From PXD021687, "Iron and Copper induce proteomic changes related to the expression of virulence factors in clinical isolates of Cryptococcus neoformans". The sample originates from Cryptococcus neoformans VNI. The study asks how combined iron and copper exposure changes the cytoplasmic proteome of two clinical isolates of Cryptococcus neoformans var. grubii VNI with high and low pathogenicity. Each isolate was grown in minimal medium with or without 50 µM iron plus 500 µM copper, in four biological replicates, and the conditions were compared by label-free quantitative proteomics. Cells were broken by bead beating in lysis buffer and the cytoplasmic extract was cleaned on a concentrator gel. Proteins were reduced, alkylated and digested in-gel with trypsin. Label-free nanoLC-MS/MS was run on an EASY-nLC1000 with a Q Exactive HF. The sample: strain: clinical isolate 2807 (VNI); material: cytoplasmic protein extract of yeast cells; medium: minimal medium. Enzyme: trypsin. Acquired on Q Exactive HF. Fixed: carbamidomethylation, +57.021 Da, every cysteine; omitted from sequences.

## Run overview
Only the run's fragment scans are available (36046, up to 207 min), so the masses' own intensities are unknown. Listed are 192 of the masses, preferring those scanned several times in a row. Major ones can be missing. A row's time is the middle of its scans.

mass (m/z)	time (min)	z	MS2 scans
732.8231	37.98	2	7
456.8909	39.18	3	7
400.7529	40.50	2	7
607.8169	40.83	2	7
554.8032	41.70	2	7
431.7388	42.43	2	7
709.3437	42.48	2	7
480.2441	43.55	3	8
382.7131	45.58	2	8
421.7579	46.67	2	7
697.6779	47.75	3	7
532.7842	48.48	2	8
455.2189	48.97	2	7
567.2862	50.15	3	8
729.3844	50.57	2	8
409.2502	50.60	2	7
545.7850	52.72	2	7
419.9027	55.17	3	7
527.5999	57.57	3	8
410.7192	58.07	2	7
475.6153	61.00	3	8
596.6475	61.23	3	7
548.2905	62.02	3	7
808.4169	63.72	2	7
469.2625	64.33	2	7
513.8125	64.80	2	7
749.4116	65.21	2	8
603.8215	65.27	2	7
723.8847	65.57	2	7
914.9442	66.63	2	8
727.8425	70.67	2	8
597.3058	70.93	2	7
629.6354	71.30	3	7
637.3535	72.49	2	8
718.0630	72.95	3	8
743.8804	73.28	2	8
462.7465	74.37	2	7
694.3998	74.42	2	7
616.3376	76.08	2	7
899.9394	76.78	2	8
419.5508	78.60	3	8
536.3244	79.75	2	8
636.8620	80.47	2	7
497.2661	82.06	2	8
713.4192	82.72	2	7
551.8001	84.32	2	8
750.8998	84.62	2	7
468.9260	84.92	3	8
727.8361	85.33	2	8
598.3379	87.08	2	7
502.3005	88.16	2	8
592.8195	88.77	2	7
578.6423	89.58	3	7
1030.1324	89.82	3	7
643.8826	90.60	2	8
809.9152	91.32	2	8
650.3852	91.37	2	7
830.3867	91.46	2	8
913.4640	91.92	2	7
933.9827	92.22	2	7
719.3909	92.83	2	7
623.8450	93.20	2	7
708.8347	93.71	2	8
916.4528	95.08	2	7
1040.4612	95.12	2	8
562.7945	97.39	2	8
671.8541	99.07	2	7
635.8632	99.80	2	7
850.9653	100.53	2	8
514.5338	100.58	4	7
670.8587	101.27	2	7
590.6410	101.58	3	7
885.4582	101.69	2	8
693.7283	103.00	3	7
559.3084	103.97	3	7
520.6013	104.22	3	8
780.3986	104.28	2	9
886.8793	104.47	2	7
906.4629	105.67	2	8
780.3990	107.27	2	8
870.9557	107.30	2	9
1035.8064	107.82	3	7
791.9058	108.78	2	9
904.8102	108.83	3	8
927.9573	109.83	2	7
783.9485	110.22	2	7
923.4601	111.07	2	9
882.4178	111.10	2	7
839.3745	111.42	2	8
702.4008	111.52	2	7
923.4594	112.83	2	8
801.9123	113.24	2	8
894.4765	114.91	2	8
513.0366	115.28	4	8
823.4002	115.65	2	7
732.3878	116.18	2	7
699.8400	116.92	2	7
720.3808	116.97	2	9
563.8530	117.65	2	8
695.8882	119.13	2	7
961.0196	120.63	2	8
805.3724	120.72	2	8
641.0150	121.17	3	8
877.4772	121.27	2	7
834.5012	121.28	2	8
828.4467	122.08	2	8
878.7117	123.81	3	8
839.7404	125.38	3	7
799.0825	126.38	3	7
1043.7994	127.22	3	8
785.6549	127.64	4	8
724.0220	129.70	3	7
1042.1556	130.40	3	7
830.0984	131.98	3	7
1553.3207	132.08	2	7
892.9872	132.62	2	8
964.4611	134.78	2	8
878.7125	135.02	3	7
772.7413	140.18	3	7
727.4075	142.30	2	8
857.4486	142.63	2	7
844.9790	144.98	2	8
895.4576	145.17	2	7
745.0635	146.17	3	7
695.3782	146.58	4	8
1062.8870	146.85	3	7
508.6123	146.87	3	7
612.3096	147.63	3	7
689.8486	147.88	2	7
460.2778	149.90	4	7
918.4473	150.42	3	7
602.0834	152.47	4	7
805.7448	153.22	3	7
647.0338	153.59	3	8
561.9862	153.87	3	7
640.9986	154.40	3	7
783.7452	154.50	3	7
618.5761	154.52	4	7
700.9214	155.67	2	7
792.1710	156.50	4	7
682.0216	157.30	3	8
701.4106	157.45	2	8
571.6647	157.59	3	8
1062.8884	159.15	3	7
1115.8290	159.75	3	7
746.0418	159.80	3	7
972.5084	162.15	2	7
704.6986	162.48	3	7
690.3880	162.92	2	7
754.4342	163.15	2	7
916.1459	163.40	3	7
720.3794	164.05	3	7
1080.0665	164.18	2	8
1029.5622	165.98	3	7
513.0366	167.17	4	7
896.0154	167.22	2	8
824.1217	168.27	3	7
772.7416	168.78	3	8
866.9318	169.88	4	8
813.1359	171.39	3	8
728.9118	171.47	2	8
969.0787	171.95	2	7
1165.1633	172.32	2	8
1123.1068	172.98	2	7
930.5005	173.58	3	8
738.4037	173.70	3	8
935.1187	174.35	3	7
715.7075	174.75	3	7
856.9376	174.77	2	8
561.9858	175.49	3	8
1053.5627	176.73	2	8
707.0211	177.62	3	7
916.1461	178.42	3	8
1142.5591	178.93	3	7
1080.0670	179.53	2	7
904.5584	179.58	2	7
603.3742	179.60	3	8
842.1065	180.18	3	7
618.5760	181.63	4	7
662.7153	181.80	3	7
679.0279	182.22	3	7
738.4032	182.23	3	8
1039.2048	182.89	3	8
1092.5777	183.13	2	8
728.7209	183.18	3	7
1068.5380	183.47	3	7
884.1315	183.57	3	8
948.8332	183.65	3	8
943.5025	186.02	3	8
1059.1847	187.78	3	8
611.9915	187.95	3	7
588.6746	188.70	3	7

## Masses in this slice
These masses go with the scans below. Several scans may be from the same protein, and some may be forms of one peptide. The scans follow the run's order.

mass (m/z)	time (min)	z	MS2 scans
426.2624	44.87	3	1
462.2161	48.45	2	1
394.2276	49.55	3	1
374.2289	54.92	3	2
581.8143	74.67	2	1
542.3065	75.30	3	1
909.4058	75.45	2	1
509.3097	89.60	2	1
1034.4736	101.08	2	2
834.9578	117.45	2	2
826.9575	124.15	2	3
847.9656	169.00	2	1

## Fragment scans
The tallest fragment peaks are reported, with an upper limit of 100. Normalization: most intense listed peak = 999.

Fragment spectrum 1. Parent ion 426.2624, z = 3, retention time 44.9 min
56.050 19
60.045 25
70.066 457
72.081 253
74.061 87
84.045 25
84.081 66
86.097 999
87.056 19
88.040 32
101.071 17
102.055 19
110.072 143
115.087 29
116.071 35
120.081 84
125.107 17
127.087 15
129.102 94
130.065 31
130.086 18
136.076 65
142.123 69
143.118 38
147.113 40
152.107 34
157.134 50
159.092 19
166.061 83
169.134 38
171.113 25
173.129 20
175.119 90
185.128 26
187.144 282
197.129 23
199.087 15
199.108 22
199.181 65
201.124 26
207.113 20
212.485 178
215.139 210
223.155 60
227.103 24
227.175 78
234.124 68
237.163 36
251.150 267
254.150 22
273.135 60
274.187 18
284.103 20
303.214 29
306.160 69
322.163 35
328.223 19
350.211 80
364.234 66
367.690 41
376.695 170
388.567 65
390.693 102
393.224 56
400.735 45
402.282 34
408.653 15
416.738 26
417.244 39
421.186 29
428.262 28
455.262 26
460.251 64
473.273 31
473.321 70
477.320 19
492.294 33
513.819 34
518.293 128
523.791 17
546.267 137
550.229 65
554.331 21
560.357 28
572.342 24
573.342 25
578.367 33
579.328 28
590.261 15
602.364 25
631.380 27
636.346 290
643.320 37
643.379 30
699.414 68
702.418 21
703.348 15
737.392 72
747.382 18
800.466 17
Peak labels:
m/z 175.119: y1
m/z 303.214: y2
m/z 402.282: y3
m/z 473.321: y4
m/z 237.163: y4^2
m/z 602.364: y5
m/z 699.414: y6
m/z 350.211: y6^2
m/z 800.466: y7
m/z 400.735: y7^2
m/z 513.819: y9^2
m/z 388.567: y10^3
m/z 251.150: b2
m/z 364.234: b3
m/z 477.320: b4
m/z 578.367: b5
m/z 573.342: y10-18^2
m/z 560.357: b5-18
m/z 223.155: a2
m/z 143.118: internal-AV-28
m/z 171.113: internal-AV
m/z 187.144: internal-IT-28
m/z 197.129: internal-IT-18
m/z 199.108: internal-TP
m/z 199.181: internal-LI-28
m/z 215.139: internal-IT
m/z 227.103: internal-PE
m/z 227.175: internal-LI
m/z 328.223: internal-LIT
m/z 70.066: P immonium
m/z 72.081: V immonium
m/z 74.061: T immonium
m/z 84.045: E-18 immonium
m/z 84.081: K-17 immonium
m/z 86.097: L/I immonium
m/z 102.055: E immonium
m/z 110.072: H immonium
Peptide: LHLITPEAVKR
Estimated confidence: very high

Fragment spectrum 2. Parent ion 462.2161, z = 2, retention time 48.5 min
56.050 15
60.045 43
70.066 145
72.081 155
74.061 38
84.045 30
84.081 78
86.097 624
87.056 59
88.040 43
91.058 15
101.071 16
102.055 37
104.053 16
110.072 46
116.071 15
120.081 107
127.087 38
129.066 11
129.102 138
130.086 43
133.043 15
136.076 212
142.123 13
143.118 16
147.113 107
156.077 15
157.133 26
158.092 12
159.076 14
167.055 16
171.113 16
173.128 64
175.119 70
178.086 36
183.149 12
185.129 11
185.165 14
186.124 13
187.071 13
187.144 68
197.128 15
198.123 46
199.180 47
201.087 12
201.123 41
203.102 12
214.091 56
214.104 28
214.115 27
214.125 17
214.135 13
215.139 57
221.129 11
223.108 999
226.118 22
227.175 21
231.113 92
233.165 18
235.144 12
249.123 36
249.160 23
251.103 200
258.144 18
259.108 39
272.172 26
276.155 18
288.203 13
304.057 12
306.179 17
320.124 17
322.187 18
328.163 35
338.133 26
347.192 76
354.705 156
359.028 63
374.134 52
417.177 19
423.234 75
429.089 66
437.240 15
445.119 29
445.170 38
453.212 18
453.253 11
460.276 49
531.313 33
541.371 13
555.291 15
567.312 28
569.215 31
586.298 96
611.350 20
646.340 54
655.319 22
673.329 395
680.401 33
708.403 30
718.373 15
Peak labels:
m/z 175.119: y1
m/z 322.187: y2
m/z 423.234: y3
m/z 586.298: y4
m/z 673.329: y5
m/z 251.103: b2
m/z 338.133: b3
m/z 158.092: y1-17
m/z 655.319: y5-18
m/z 328.163: y5-18^2
m/z 320.124: b3-18
m/z 60.045: a1
m/z 223.108: a2
m/z 453.212: parent-18^2
m/z 74.061: T immonium
m/z 120.081: F immonium
m/z 136.076: Y immonium
Peptide: SYSYTFR
Estimated confidence: very high

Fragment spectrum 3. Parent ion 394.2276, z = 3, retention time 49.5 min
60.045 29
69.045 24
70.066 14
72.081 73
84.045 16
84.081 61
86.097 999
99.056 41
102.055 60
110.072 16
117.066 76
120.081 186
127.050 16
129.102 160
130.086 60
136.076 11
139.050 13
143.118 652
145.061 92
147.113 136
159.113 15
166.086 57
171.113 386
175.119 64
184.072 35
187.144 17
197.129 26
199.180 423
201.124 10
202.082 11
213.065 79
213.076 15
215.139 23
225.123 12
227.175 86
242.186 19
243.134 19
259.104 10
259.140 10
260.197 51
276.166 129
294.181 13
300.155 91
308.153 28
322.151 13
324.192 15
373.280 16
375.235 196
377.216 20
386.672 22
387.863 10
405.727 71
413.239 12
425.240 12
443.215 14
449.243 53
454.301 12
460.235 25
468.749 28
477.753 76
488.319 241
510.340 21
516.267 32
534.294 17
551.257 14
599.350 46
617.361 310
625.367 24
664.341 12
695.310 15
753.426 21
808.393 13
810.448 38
Peak labels:
m/z 147.113: y1
m/z 260.197: y2
m/z 373.280: y3
m/z 187.144: y3^2
m/z 510.340: y4
m/z 625.367: y5
m/z 753.426: y7
m/z 377.216: y7^2
m/z 810.448: y8
m/z 405.727: y8^2
m/z 449.243: y9^2
m/z 477.753: y10^2
m/z 534.294: y11^2
m/z 227.175: b2
m/z 808.393: b9
m/z 129.102: y1-18
m/z 130.086: y1-17
m/z 242.186: y2-18
m/z 468.749: y10-18^2
m/z 199.180: a2
m/z 184.072: internal-GSG-18
m/z 202.082: internal-GSG
m/z 259.104: internal-GSGG
m/z 60.045: S immonium
m/z 84.081: K-17 immonium
m/z 86.097: L/I immonium
m/z 110.072: H immonium
Peptide: LLGSGGADHLIK
Estimated confidence: very high

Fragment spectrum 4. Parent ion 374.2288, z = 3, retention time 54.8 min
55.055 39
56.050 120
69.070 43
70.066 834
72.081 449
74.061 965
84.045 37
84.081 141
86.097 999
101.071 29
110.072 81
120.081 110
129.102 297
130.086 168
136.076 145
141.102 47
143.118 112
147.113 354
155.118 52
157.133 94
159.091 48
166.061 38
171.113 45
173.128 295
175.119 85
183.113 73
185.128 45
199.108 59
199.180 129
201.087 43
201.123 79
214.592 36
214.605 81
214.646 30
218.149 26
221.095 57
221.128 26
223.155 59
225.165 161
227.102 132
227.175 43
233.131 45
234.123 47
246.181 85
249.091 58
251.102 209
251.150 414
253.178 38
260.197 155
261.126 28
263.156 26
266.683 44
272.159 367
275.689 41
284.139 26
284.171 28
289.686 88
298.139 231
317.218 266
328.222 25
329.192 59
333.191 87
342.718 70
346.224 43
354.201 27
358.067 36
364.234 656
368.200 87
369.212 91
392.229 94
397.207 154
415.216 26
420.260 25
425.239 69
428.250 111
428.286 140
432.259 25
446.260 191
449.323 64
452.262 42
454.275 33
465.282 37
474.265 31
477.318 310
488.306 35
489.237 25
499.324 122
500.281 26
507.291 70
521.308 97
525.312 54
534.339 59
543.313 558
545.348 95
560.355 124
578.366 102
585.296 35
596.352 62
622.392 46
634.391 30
Against scan 1, the neutral mass is about 156.10 Da lighter. Shared peaks include scan 1's b2, b3, b4 and b5. Moved by the same mass: that scan's y2 to 147.113 (y1 here), y3 to 246.181 (y2 here), y4 to 317.218 (y3 here), y5 to 446.260 (y4 here), y6 to 543.313 (y5 here).
Peak labels:
m/z 147.113: y1
m/z 74.061: y1^2
m/z 246.181: y2
m/z 317.218: y3
m/z 446.260: y4
m/z 543.313: y5
m/z 272.159: y5^2
m/z 251.150: b2
m/z 364.234: b3
m/z 477.318: b4
m/z 578.366: b5
m/z 289.686: b5^2
m/z 129.102: y1-18
m/z 130.086: y1-17
m/z 428.250: y4-18
m/z 263.156: y5-18^2
m/z 346.224: b3-18
m/z 560.355: b5-18
m/z 223.155: a2
m/z 449.323: a4
m/z 143.118: internal-AV-28
m/z 171.113: internal-AV
m/z 199.108: internal-TP
m/z 199.180: internal-LI-28
m/z 201.087: internal-EA
m/z 227.102: internal-PE
m/z 227.175: internal-LI
m/z 298.139: internal-PEA
m/z 328.222: internal-LIT
m/z 397.207: internal-PEAV
m/z 465.282: internal-HLIT
m/z 70.066: P immonium
m/z 72.081: V immonium
m/z 84.045: E-18 immonium
m/z 84.081: K-17 immonium
m/z 86.097: L/I immonium
m/z 110.072: H immonium
Peptide: LHLITPEAVK
Estimated confidence: very high

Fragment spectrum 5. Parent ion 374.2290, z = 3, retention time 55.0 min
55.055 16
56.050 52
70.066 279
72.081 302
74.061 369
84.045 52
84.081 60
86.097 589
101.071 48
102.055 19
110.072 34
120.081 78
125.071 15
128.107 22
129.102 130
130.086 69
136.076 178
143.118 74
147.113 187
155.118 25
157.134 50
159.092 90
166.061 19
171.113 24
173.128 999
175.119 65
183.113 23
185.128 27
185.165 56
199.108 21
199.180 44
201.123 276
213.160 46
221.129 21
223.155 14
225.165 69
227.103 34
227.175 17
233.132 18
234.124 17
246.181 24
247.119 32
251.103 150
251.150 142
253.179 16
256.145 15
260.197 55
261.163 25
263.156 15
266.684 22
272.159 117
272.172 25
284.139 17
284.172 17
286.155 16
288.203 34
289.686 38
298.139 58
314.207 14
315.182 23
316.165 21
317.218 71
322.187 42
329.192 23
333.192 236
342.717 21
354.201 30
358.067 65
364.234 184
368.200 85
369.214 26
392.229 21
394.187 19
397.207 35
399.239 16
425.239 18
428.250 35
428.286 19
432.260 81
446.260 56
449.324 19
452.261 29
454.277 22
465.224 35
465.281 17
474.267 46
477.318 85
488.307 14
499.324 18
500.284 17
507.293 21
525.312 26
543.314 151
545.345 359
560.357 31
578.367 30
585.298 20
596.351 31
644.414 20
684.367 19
Same precursor as scan 4 and at about the same time. Recurring here: scan 4's b5^2, y1, y1^2, y2, y3, y4, y5 and y5^2.
Peak labels:
m/z 147.113: y1
m/z 74.061: y1^2
m/z 246.181: y2
m/z 317.218: y3
m/z 446.260: y4
m/z 543.314: y5
m/z 272.159: y5^2
m/z 251.150: b2
m/z 364.234: b3
m/z 477.318: b4
m/z 578.367: b5
m/z 289.686: b5^2
m/z 129.102: y1-18
m/z 130.086: y1-17
m/z 428.250: y4-18
m/z 263.156: y5-18^2
m/z 560.357: b5-18
m/z 223.155: a2
m/z 449.324: a4
m/z 298.139: internal-PEA
m/z 397.207: internal-PEAV
m/z 465.281: internal-HLIT
m/z 70.066: P immonium
m/z 72.081: V immonium
m/z 84.045: E-18 immonium
m/z 84.081: K-17 immonium
m/z 86.097: L/I immonium
m/z 102.055: E immonium
m/z 110.072: H immonium
Peptide: LHLITPEAVK
Estimated confidence: very high

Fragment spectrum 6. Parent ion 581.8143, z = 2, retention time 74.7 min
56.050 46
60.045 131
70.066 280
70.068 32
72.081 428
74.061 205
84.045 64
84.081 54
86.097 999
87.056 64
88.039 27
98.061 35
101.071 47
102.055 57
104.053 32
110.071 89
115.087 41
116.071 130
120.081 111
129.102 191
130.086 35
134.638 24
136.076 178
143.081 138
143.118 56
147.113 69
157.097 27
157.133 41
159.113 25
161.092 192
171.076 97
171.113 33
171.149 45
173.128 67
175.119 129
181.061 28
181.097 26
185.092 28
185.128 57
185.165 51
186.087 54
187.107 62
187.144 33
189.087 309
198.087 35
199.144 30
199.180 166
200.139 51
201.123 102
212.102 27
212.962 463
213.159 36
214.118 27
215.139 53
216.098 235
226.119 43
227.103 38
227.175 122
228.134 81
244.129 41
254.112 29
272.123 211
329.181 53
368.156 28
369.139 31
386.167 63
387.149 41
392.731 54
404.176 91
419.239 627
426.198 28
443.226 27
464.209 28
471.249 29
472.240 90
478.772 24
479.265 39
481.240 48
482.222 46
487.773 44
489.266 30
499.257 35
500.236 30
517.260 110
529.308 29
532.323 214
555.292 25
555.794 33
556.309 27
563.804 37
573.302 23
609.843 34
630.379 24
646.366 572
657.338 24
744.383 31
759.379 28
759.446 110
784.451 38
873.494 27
Peak labels:
m/z 175.119: y1
m/z 419.239: y3
m/z 532.323: y4
m/z 646.366: y5
m/z 759.446: y6
m/z 873.494: y7
m/z 487.773: y8^2
m/z 189.087: b2
m/z 404.176: b4
m/z 517.260: b5
m/z 744.383: b7
m/z 478.772: y8-18^2
m/z 479.265: y8-17^2
m/z 171.076: b2-18
m/z 272.123: b3-18
m/z 386.167: b4-18
m/z 387.149: b4-17
m/z 500.236: b5-17
m/z 60.045: a1
m/z 161.092: a2
m/z 489.266: a5
m/z 573.302: parent-17^2
m/z 198.087: internal-TN-18
m/z 200.139: internal-NI-28
m/z 216.098: internal-TN
m/z 228.134: internal-NI
m/z 329.181: internal-TNI
m/z 443.226: internal-TNIN
m/z 70.066: P immonium
m/z 74.061: T immonium
m/z 86.097: L/I immonium
m/z 87.056: N immonium
m/z 120.081: F immonium
Peptide: STTNINLPFR
Estimated confidence: very high

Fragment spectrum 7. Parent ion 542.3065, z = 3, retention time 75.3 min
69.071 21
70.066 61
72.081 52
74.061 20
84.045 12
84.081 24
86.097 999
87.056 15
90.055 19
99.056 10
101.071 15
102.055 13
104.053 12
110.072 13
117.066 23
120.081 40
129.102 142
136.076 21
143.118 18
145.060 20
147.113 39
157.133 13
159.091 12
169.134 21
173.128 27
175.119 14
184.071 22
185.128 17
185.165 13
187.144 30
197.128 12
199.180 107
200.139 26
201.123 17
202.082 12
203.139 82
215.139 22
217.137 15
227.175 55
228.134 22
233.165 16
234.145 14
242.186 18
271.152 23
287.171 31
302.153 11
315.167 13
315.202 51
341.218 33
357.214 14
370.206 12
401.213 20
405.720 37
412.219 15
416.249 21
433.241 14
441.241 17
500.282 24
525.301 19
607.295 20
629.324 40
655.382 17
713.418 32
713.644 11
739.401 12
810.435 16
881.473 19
Peak labels: none
Peptide: not identified

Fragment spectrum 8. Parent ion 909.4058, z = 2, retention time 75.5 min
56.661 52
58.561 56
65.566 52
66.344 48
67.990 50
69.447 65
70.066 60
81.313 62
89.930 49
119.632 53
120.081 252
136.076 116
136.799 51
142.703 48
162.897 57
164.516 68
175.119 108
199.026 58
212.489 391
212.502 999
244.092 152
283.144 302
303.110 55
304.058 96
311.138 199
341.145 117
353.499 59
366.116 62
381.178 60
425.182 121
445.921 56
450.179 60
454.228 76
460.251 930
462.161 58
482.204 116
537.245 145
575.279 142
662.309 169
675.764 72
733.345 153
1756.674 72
Peak labels:
m/z 175.119: y1
m/z 460.251: y4
m/z 575.279: y5
m/z 662.309: y6
m/z 733.345: y7
m/z 311.138: b2
m/z 425.182: b3
m/z 482.204: b4
m/z 283.144: a2
m/z 303.110: internal-NGM
m/z 70.066: P immonium
m/z 120.081: F immonium
m/z 136.076: Y immonium
Peptide: FYNGMTLEEASDPSTR
Estimated confidence: very high

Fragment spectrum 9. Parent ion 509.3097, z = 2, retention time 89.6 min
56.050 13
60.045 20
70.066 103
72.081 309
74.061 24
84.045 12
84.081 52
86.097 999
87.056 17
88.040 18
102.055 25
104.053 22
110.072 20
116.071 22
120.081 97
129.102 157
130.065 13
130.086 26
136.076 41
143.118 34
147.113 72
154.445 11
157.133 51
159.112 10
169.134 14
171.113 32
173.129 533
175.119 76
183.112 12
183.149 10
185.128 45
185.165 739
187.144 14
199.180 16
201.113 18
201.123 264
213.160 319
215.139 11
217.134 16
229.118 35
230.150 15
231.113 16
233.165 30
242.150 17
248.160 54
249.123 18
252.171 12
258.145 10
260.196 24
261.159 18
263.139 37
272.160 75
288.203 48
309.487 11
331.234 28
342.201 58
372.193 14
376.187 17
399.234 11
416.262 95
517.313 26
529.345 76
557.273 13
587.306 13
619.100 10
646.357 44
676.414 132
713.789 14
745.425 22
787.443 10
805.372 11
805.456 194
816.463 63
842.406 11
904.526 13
Peak labels:
m/z 175.119: y1
m/z 288.203: y2
m/z 416.262: y3
m/z 529.345: y4
m/z 676.414: y5
m/z 805.456: y6
m/z 904.526: y7
m/z 213.160: b2
m/z 342.201: b3
m/z 399.234: y3-17
m/z 787.443: y6-18
m/z 185.165: a2
m/z 201.123: internal-VE-28
m/z 229.118: internal-VE
m/z 233.165: internal-FI-28
m/z 242.150: internal-IQ
m/z 261.159: internal-FI
m/z 376.187: internal-VEF
m/z 72.081: V immonium
m/z 84.045: E-18 immonium
m/z 86.097: L/I immonium
m/z 102.055: E immonium
m/z 120.081: F immonium
Peptide: LVEFIQLR
Estimated confidence: very high

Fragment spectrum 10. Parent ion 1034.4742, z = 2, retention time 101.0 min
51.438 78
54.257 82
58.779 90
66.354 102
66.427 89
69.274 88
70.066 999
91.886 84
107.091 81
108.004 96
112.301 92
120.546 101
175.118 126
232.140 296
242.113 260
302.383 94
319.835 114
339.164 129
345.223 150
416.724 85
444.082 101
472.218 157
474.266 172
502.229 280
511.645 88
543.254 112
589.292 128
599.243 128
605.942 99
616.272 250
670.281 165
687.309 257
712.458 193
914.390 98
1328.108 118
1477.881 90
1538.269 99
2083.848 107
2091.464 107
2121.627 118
Peak labels:
m/z 175.118: y1
m/z 232.140: y2
m/z 345.223: y3
m/z 474.266: y4
m/z 589.292: y5
m/z 242.113: b3
m/z 339.164: b4
m/z 502.229: b5
m/z 616.272: b6
m/z 687.309: b7
m/z 599.243: b6-17
m/z 670.281: b7-17
m/z 472.218: internal-PPYN
m/z 543.254: internal-PPYNA
m/z 70.066: P immonium
Peptide: SGPPYNAWGLYGSEDELGR
Estimated confidence: very high

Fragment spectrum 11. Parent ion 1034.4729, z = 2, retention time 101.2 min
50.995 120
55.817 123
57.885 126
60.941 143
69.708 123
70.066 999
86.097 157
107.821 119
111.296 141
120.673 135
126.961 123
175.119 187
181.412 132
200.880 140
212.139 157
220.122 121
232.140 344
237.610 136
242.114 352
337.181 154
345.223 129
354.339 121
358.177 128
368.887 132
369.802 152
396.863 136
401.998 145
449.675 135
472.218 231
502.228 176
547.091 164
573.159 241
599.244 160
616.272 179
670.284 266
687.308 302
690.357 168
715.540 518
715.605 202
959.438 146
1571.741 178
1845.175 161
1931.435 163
The same precursor as scan 10 and at about the same time. Shared peaks include scan 10's b3, b5, b6, b7, y1, y2 and y3.
Peak labels:
m/z 175.119: y1
m/z 232.140: y2
m/z 345.223: y3
m/z 242.114: b3
m/z 502.228: b5
m/z 616.272: b6
m/z 687.308: b7
m/z 599.244: b6-17
m/z 670.284: b7-17
m/z 358.177: internal-PPY
m/z 472.218: internal-PPYN
m/z 70.066: P immonium
m/z 86.097: L/I immonium
Peptide: SGPPYNAWGLYGSEDELGR
Estimated confidence: high

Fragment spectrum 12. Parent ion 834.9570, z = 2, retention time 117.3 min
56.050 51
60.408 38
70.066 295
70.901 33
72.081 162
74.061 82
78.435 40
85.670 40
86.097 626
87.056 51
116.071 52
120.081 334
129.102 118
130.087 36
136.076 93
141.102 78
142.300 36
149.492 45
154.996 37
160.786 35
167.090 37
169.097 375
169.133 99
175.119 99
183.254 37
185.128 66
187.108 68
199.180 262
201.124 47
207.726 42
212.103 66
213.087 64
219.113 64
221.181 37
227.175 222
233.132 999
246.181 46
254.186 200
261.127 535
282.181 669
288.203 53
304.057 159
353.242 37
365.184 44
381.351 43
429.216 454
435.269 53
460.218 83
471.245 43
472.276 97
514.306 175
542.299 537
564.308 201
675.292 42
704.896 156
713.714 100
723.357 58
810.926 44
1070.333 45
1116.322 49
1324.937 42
Peak labels:
m/z 472.276: y4
m/z 564.308: y10^2
m/z 704.896: y13^2
m/z 261.127: b2
m/z 429.216: b4
m/z 542.299: b5
m/z 129.102: y1-18
m/z 130.087: y1-17
m/z 233.132: a2
m/z 514.306: a5
m/z 141.102: internal-PA-28
m/z 169.097: internal-PA
m/z 185.128: internal-AI
m/z 201.124: internal-SL
m/z 282.181: internal-IPA
m/z 70.066: P immonium
m/z 86.097: L/I immonium
m/z 87.056: N immonium
m/z 120.081: F immonium
Peptide: M(ox)IPAIPPFNSLPIDK
Estimated confidence: high

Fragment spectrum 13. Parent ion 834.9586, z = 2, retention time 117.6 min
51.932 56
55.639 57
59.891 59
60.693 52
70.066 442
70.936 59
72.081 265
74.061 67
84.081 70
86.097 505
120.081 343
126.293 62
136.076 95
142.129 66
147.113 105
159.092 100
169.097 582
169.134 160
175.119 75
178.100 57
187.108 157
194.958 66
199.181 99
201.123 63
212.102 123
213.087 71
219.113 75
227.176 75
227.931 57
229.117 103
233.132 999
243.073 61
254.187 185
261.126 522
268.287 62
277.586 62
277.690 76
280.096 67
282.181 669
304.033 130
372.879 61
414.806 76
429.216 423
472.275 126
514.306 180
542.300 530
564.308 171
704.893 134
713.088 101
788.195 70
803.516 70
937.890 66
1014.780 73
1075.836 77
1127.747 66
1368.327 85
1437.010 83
Same precursor as scan 12 and at about the same time. The peaks in common include that scan's b2, b4, b5, y4, y10^2 and y13^2.
Peak labels:
m/z 147.113: y1
m/z 472.275: y4
m/z 564.308: y10^2
m/z 704.893: y13^2
m/z 261.126: b2
m/z 429.216: b4
m/z 542.300: b5
m/z 233.132: a2
m/z 514.306: a5
m/z 169.097: internal-PA
m/z 201.123: internal-SL
m/z 229.117: internal-ID
m/z 282.181: internal-IPA
m/z 70.066: P immonium
m/z 84.081: K-17 immonium
m/z 86.097: L/I immonium
m/z 120.081: F immonium
Peptide: M(ox)IPAIPPFNSLPIDK
Estimated confidence: high

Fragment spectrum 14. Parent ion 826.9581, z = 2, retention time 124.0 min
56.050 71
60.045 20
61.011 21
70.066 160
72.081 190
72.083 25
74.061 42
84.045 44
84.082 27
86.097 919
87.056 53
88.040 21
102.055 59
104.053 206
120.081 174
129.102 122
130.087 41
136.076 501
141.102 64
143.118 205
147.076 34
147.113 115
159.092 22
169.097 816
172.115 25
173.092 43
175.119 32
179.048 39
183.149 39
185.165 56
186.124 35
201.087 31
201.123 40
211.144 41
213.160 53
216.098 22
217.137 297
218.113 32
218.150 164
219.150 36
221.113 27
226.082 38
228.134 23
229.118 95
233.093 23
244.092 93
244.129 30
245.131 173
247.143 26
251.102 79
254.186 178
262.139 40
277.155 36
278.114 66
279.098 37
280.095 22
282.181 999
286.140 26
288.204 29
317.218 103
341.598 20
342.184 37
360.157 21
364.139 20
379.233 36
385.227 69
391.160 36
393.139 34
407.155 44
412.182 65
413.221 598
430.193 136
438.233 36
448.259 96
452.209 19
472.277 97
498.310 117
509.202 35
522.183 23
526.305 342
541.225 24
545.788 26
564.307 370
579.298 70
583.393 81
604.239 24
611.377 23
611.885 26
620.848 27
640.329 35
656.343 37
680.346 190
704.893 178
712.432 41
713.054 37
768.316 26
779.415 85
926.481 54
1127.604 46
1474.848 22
Against scan 12, the neutral mass is about 16.00 Da lighter. Recurring here: scan 12's y4, y10^2 and y13^2. Moved by the same mass: scan 12's b2 to 245.131, b4 to 413.221, b5 to 526.305.
Peak labels:
m/z 147.113: y1
m/z 262.139: y2
m/z 472.277: y4
m/z 1127.604: y10
m/z 564.307: y10^2
m/z 620.848: y11^2
m/z 704.893: y13^2
m/z 245.131: b2
m/z 342.184: b3
m/z 413.221: b4
m/z 526.305: b5
m/z 129.102: y1-18
m/z 130.087: y1-17
m/z 244.129: y2-18
m/z 217.137: a2
m/z 385.227: a4
m/z 498.310: a5
m/z 282.181: internal-IPA
m/z 379.233: internal-PAIP
m/z 656.343: internal-PPFNSL
m/z 60.045: S immonium
m/z 70.066: P immonium
m/z 84.082: K-17 immonium
m/z 86.097: L/I immonium
m/z 87.056: N immonium
m/z 88.040: D immonium
m/z 104.053: M immonium
m/z 120.081: F immonium
Peptide: MIPAIPPFNSLPIDK
Estimated confidence: very high
Another precursor seems to contribute: EADKDGDGMIDYNEFVTMMVAK (3+, m/z 827.03): b2 201.087, y2 218.150, y3 317.218, y4 448.259, y5 579.298, y6 680.346, y7 779.415, y8 926.481

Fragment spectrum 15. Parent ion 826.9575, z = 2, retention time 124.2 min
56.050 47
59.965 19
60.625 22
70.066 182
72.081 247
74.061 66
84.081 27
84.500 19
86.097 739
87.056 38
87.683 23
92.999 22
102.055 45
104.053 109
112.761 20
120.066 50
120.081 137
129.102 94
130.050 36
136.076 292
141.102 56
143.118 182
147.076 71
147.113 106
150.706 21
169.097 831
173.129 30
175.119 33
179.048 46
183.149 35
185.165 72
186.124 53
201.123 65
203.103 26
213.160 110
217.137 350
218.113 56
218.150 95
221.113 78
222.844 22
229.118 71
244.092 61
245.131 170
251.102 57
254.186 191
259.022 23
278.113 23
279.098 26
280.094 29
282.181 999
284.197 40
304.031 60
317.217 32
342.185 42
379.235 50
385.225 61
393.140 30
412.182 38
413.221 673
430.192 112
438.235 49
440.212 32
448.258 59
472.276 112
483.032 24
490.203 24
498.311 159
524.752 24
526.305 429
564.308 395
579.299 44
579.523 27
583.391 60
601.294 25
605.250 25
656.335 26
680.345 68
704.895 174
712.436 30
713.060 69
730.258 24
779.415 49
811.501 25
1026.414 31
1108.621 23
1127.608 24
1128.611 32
Same precursor as scan 14 and at about the same time. The peaks in common include that scan's b3, b4, b5, y1, y4, y10, y10^2 and y13^2.
Peak labels:
m/z 147.113: y1
m/z 472.276: y4
m/z 1127.608: y10
m/z 564.308: y10^2
m/z 704.895: y13^2
m/z 245.131: b2
m/z 342.185: b3
m/z 413.221: b4
m/z 526.305: b5
m/z 129.102: y1-18
m/z 217.137: a2
m/z 385.225: a4
m/z 498.311: a5
m/z 282.181: internal-IPA
m/z 379.235: internal-PAIP
m/z 656.335: internal-PPFNSL
m/z 70.066: P immonium
m/z 84.081: K-17 immonium
m/z 86.097: L/I immonium
m/z 87.056: N immonium
m/z 104.053: M immonium
m/z 120.081: F immonium
m/z 1128.611: y10 isotope
Peptide: MIPAIPPFNSLPIDK
Estimated confidence: high
Another precursor seems to contribute: EADKDGDGMIDYNEFVTMMVAK (3+, m/z 827.03): y2 218.150, y3 317.217, y4 448.258, y5 579.299, y6 680.345, y7 779.415

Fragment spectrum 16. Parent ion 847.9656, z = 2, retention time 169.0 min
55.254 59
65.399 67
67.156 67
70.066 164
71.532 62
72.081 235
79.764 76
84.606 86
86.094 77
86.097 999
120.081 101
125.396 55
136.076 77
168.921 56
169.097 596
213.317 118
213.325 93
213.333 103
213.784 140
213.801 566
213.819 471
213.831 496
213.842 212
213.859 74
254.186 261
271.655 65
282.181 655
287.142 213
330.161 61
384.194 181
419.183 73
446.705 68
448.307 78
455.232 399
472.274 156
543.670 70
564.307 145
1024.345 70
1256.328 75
Against scan 14, this peptide measures about 42.02 Da heavier. Shared peaks include scan 14's y4 and y10^2. Moved by the same mass: scan 14's b2 to 287.142, b3 to 384.194, b4 to 455.232.
Peak labels:
m/z 472.274: y4
m/z 564.307: y10^2
m/z 287.142: b2
m/z 384.194: b3
m/z 455.232: b4
m/z 282.181: internal-IPA
m/z 70.066: P immonium
m/z 86.097: L/I immonium
m/z 120.081: F immonium
Peptide: (ac)-MIPAIPPFNSLPIDK
Estimated confidence: high

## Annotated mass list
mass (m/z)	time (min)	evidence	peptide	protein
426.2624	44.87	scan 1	LHLITPEAVKR	Cyclase (J9VHQ6)
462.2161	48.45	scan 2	SYSYTFR	Uncharacterized protein (J9VNE3)
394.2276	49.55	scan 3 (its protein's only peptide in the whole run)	LLGSGGADHLIK	Uncharacterized protein (J9VPG3) (rests on one peptide)
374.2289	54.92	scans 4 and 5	LHLITPEAVK	Cyclase (J9VHQ6)
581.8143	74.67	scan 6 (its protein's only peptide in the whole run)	STTNINLPFR	AP-2 complex subunit mu-1 (J9VIF8) (rests on one peptide)
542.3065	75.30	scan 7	unknown	-
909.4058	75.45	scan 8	FYNGMTLEEASDPSTR	Cyclase (J9VHQ6)
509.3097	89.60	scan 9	LVEFIQLR	Uncharacterized protein (J9VNE3)
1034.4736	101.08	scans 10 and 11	SGPPYNAWGLYGSEDELGR	Cyclase (J9VHQ6)
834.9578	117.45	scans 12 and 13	M(ox)IPAIPPFNSLPIDK	Cyclase (J9VHQ6)
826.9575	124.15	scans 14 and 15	MIPAIPPFNSLPIDK	Cyclase (J9VHQ6)
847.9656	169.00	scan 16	(ac)-MIPAIPPFNSLPIDK	Cyclase (J9VHQ6)

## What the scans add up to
- Scans 1, 4, 5, 8, 10, 11, 12, 13, 14, 15 and 16: 5 peptides of Cyclase (CNAG_00011, J9VHQ6). These scans cover residues 1-45 and 118-133 of its 320 residues.
- Scans 2 and 9: 2 peptides of Uncharacterized protein (CNAG_06690, J9VNE3). These scans cover residues 144-150 and 426-433 of its 685 residues.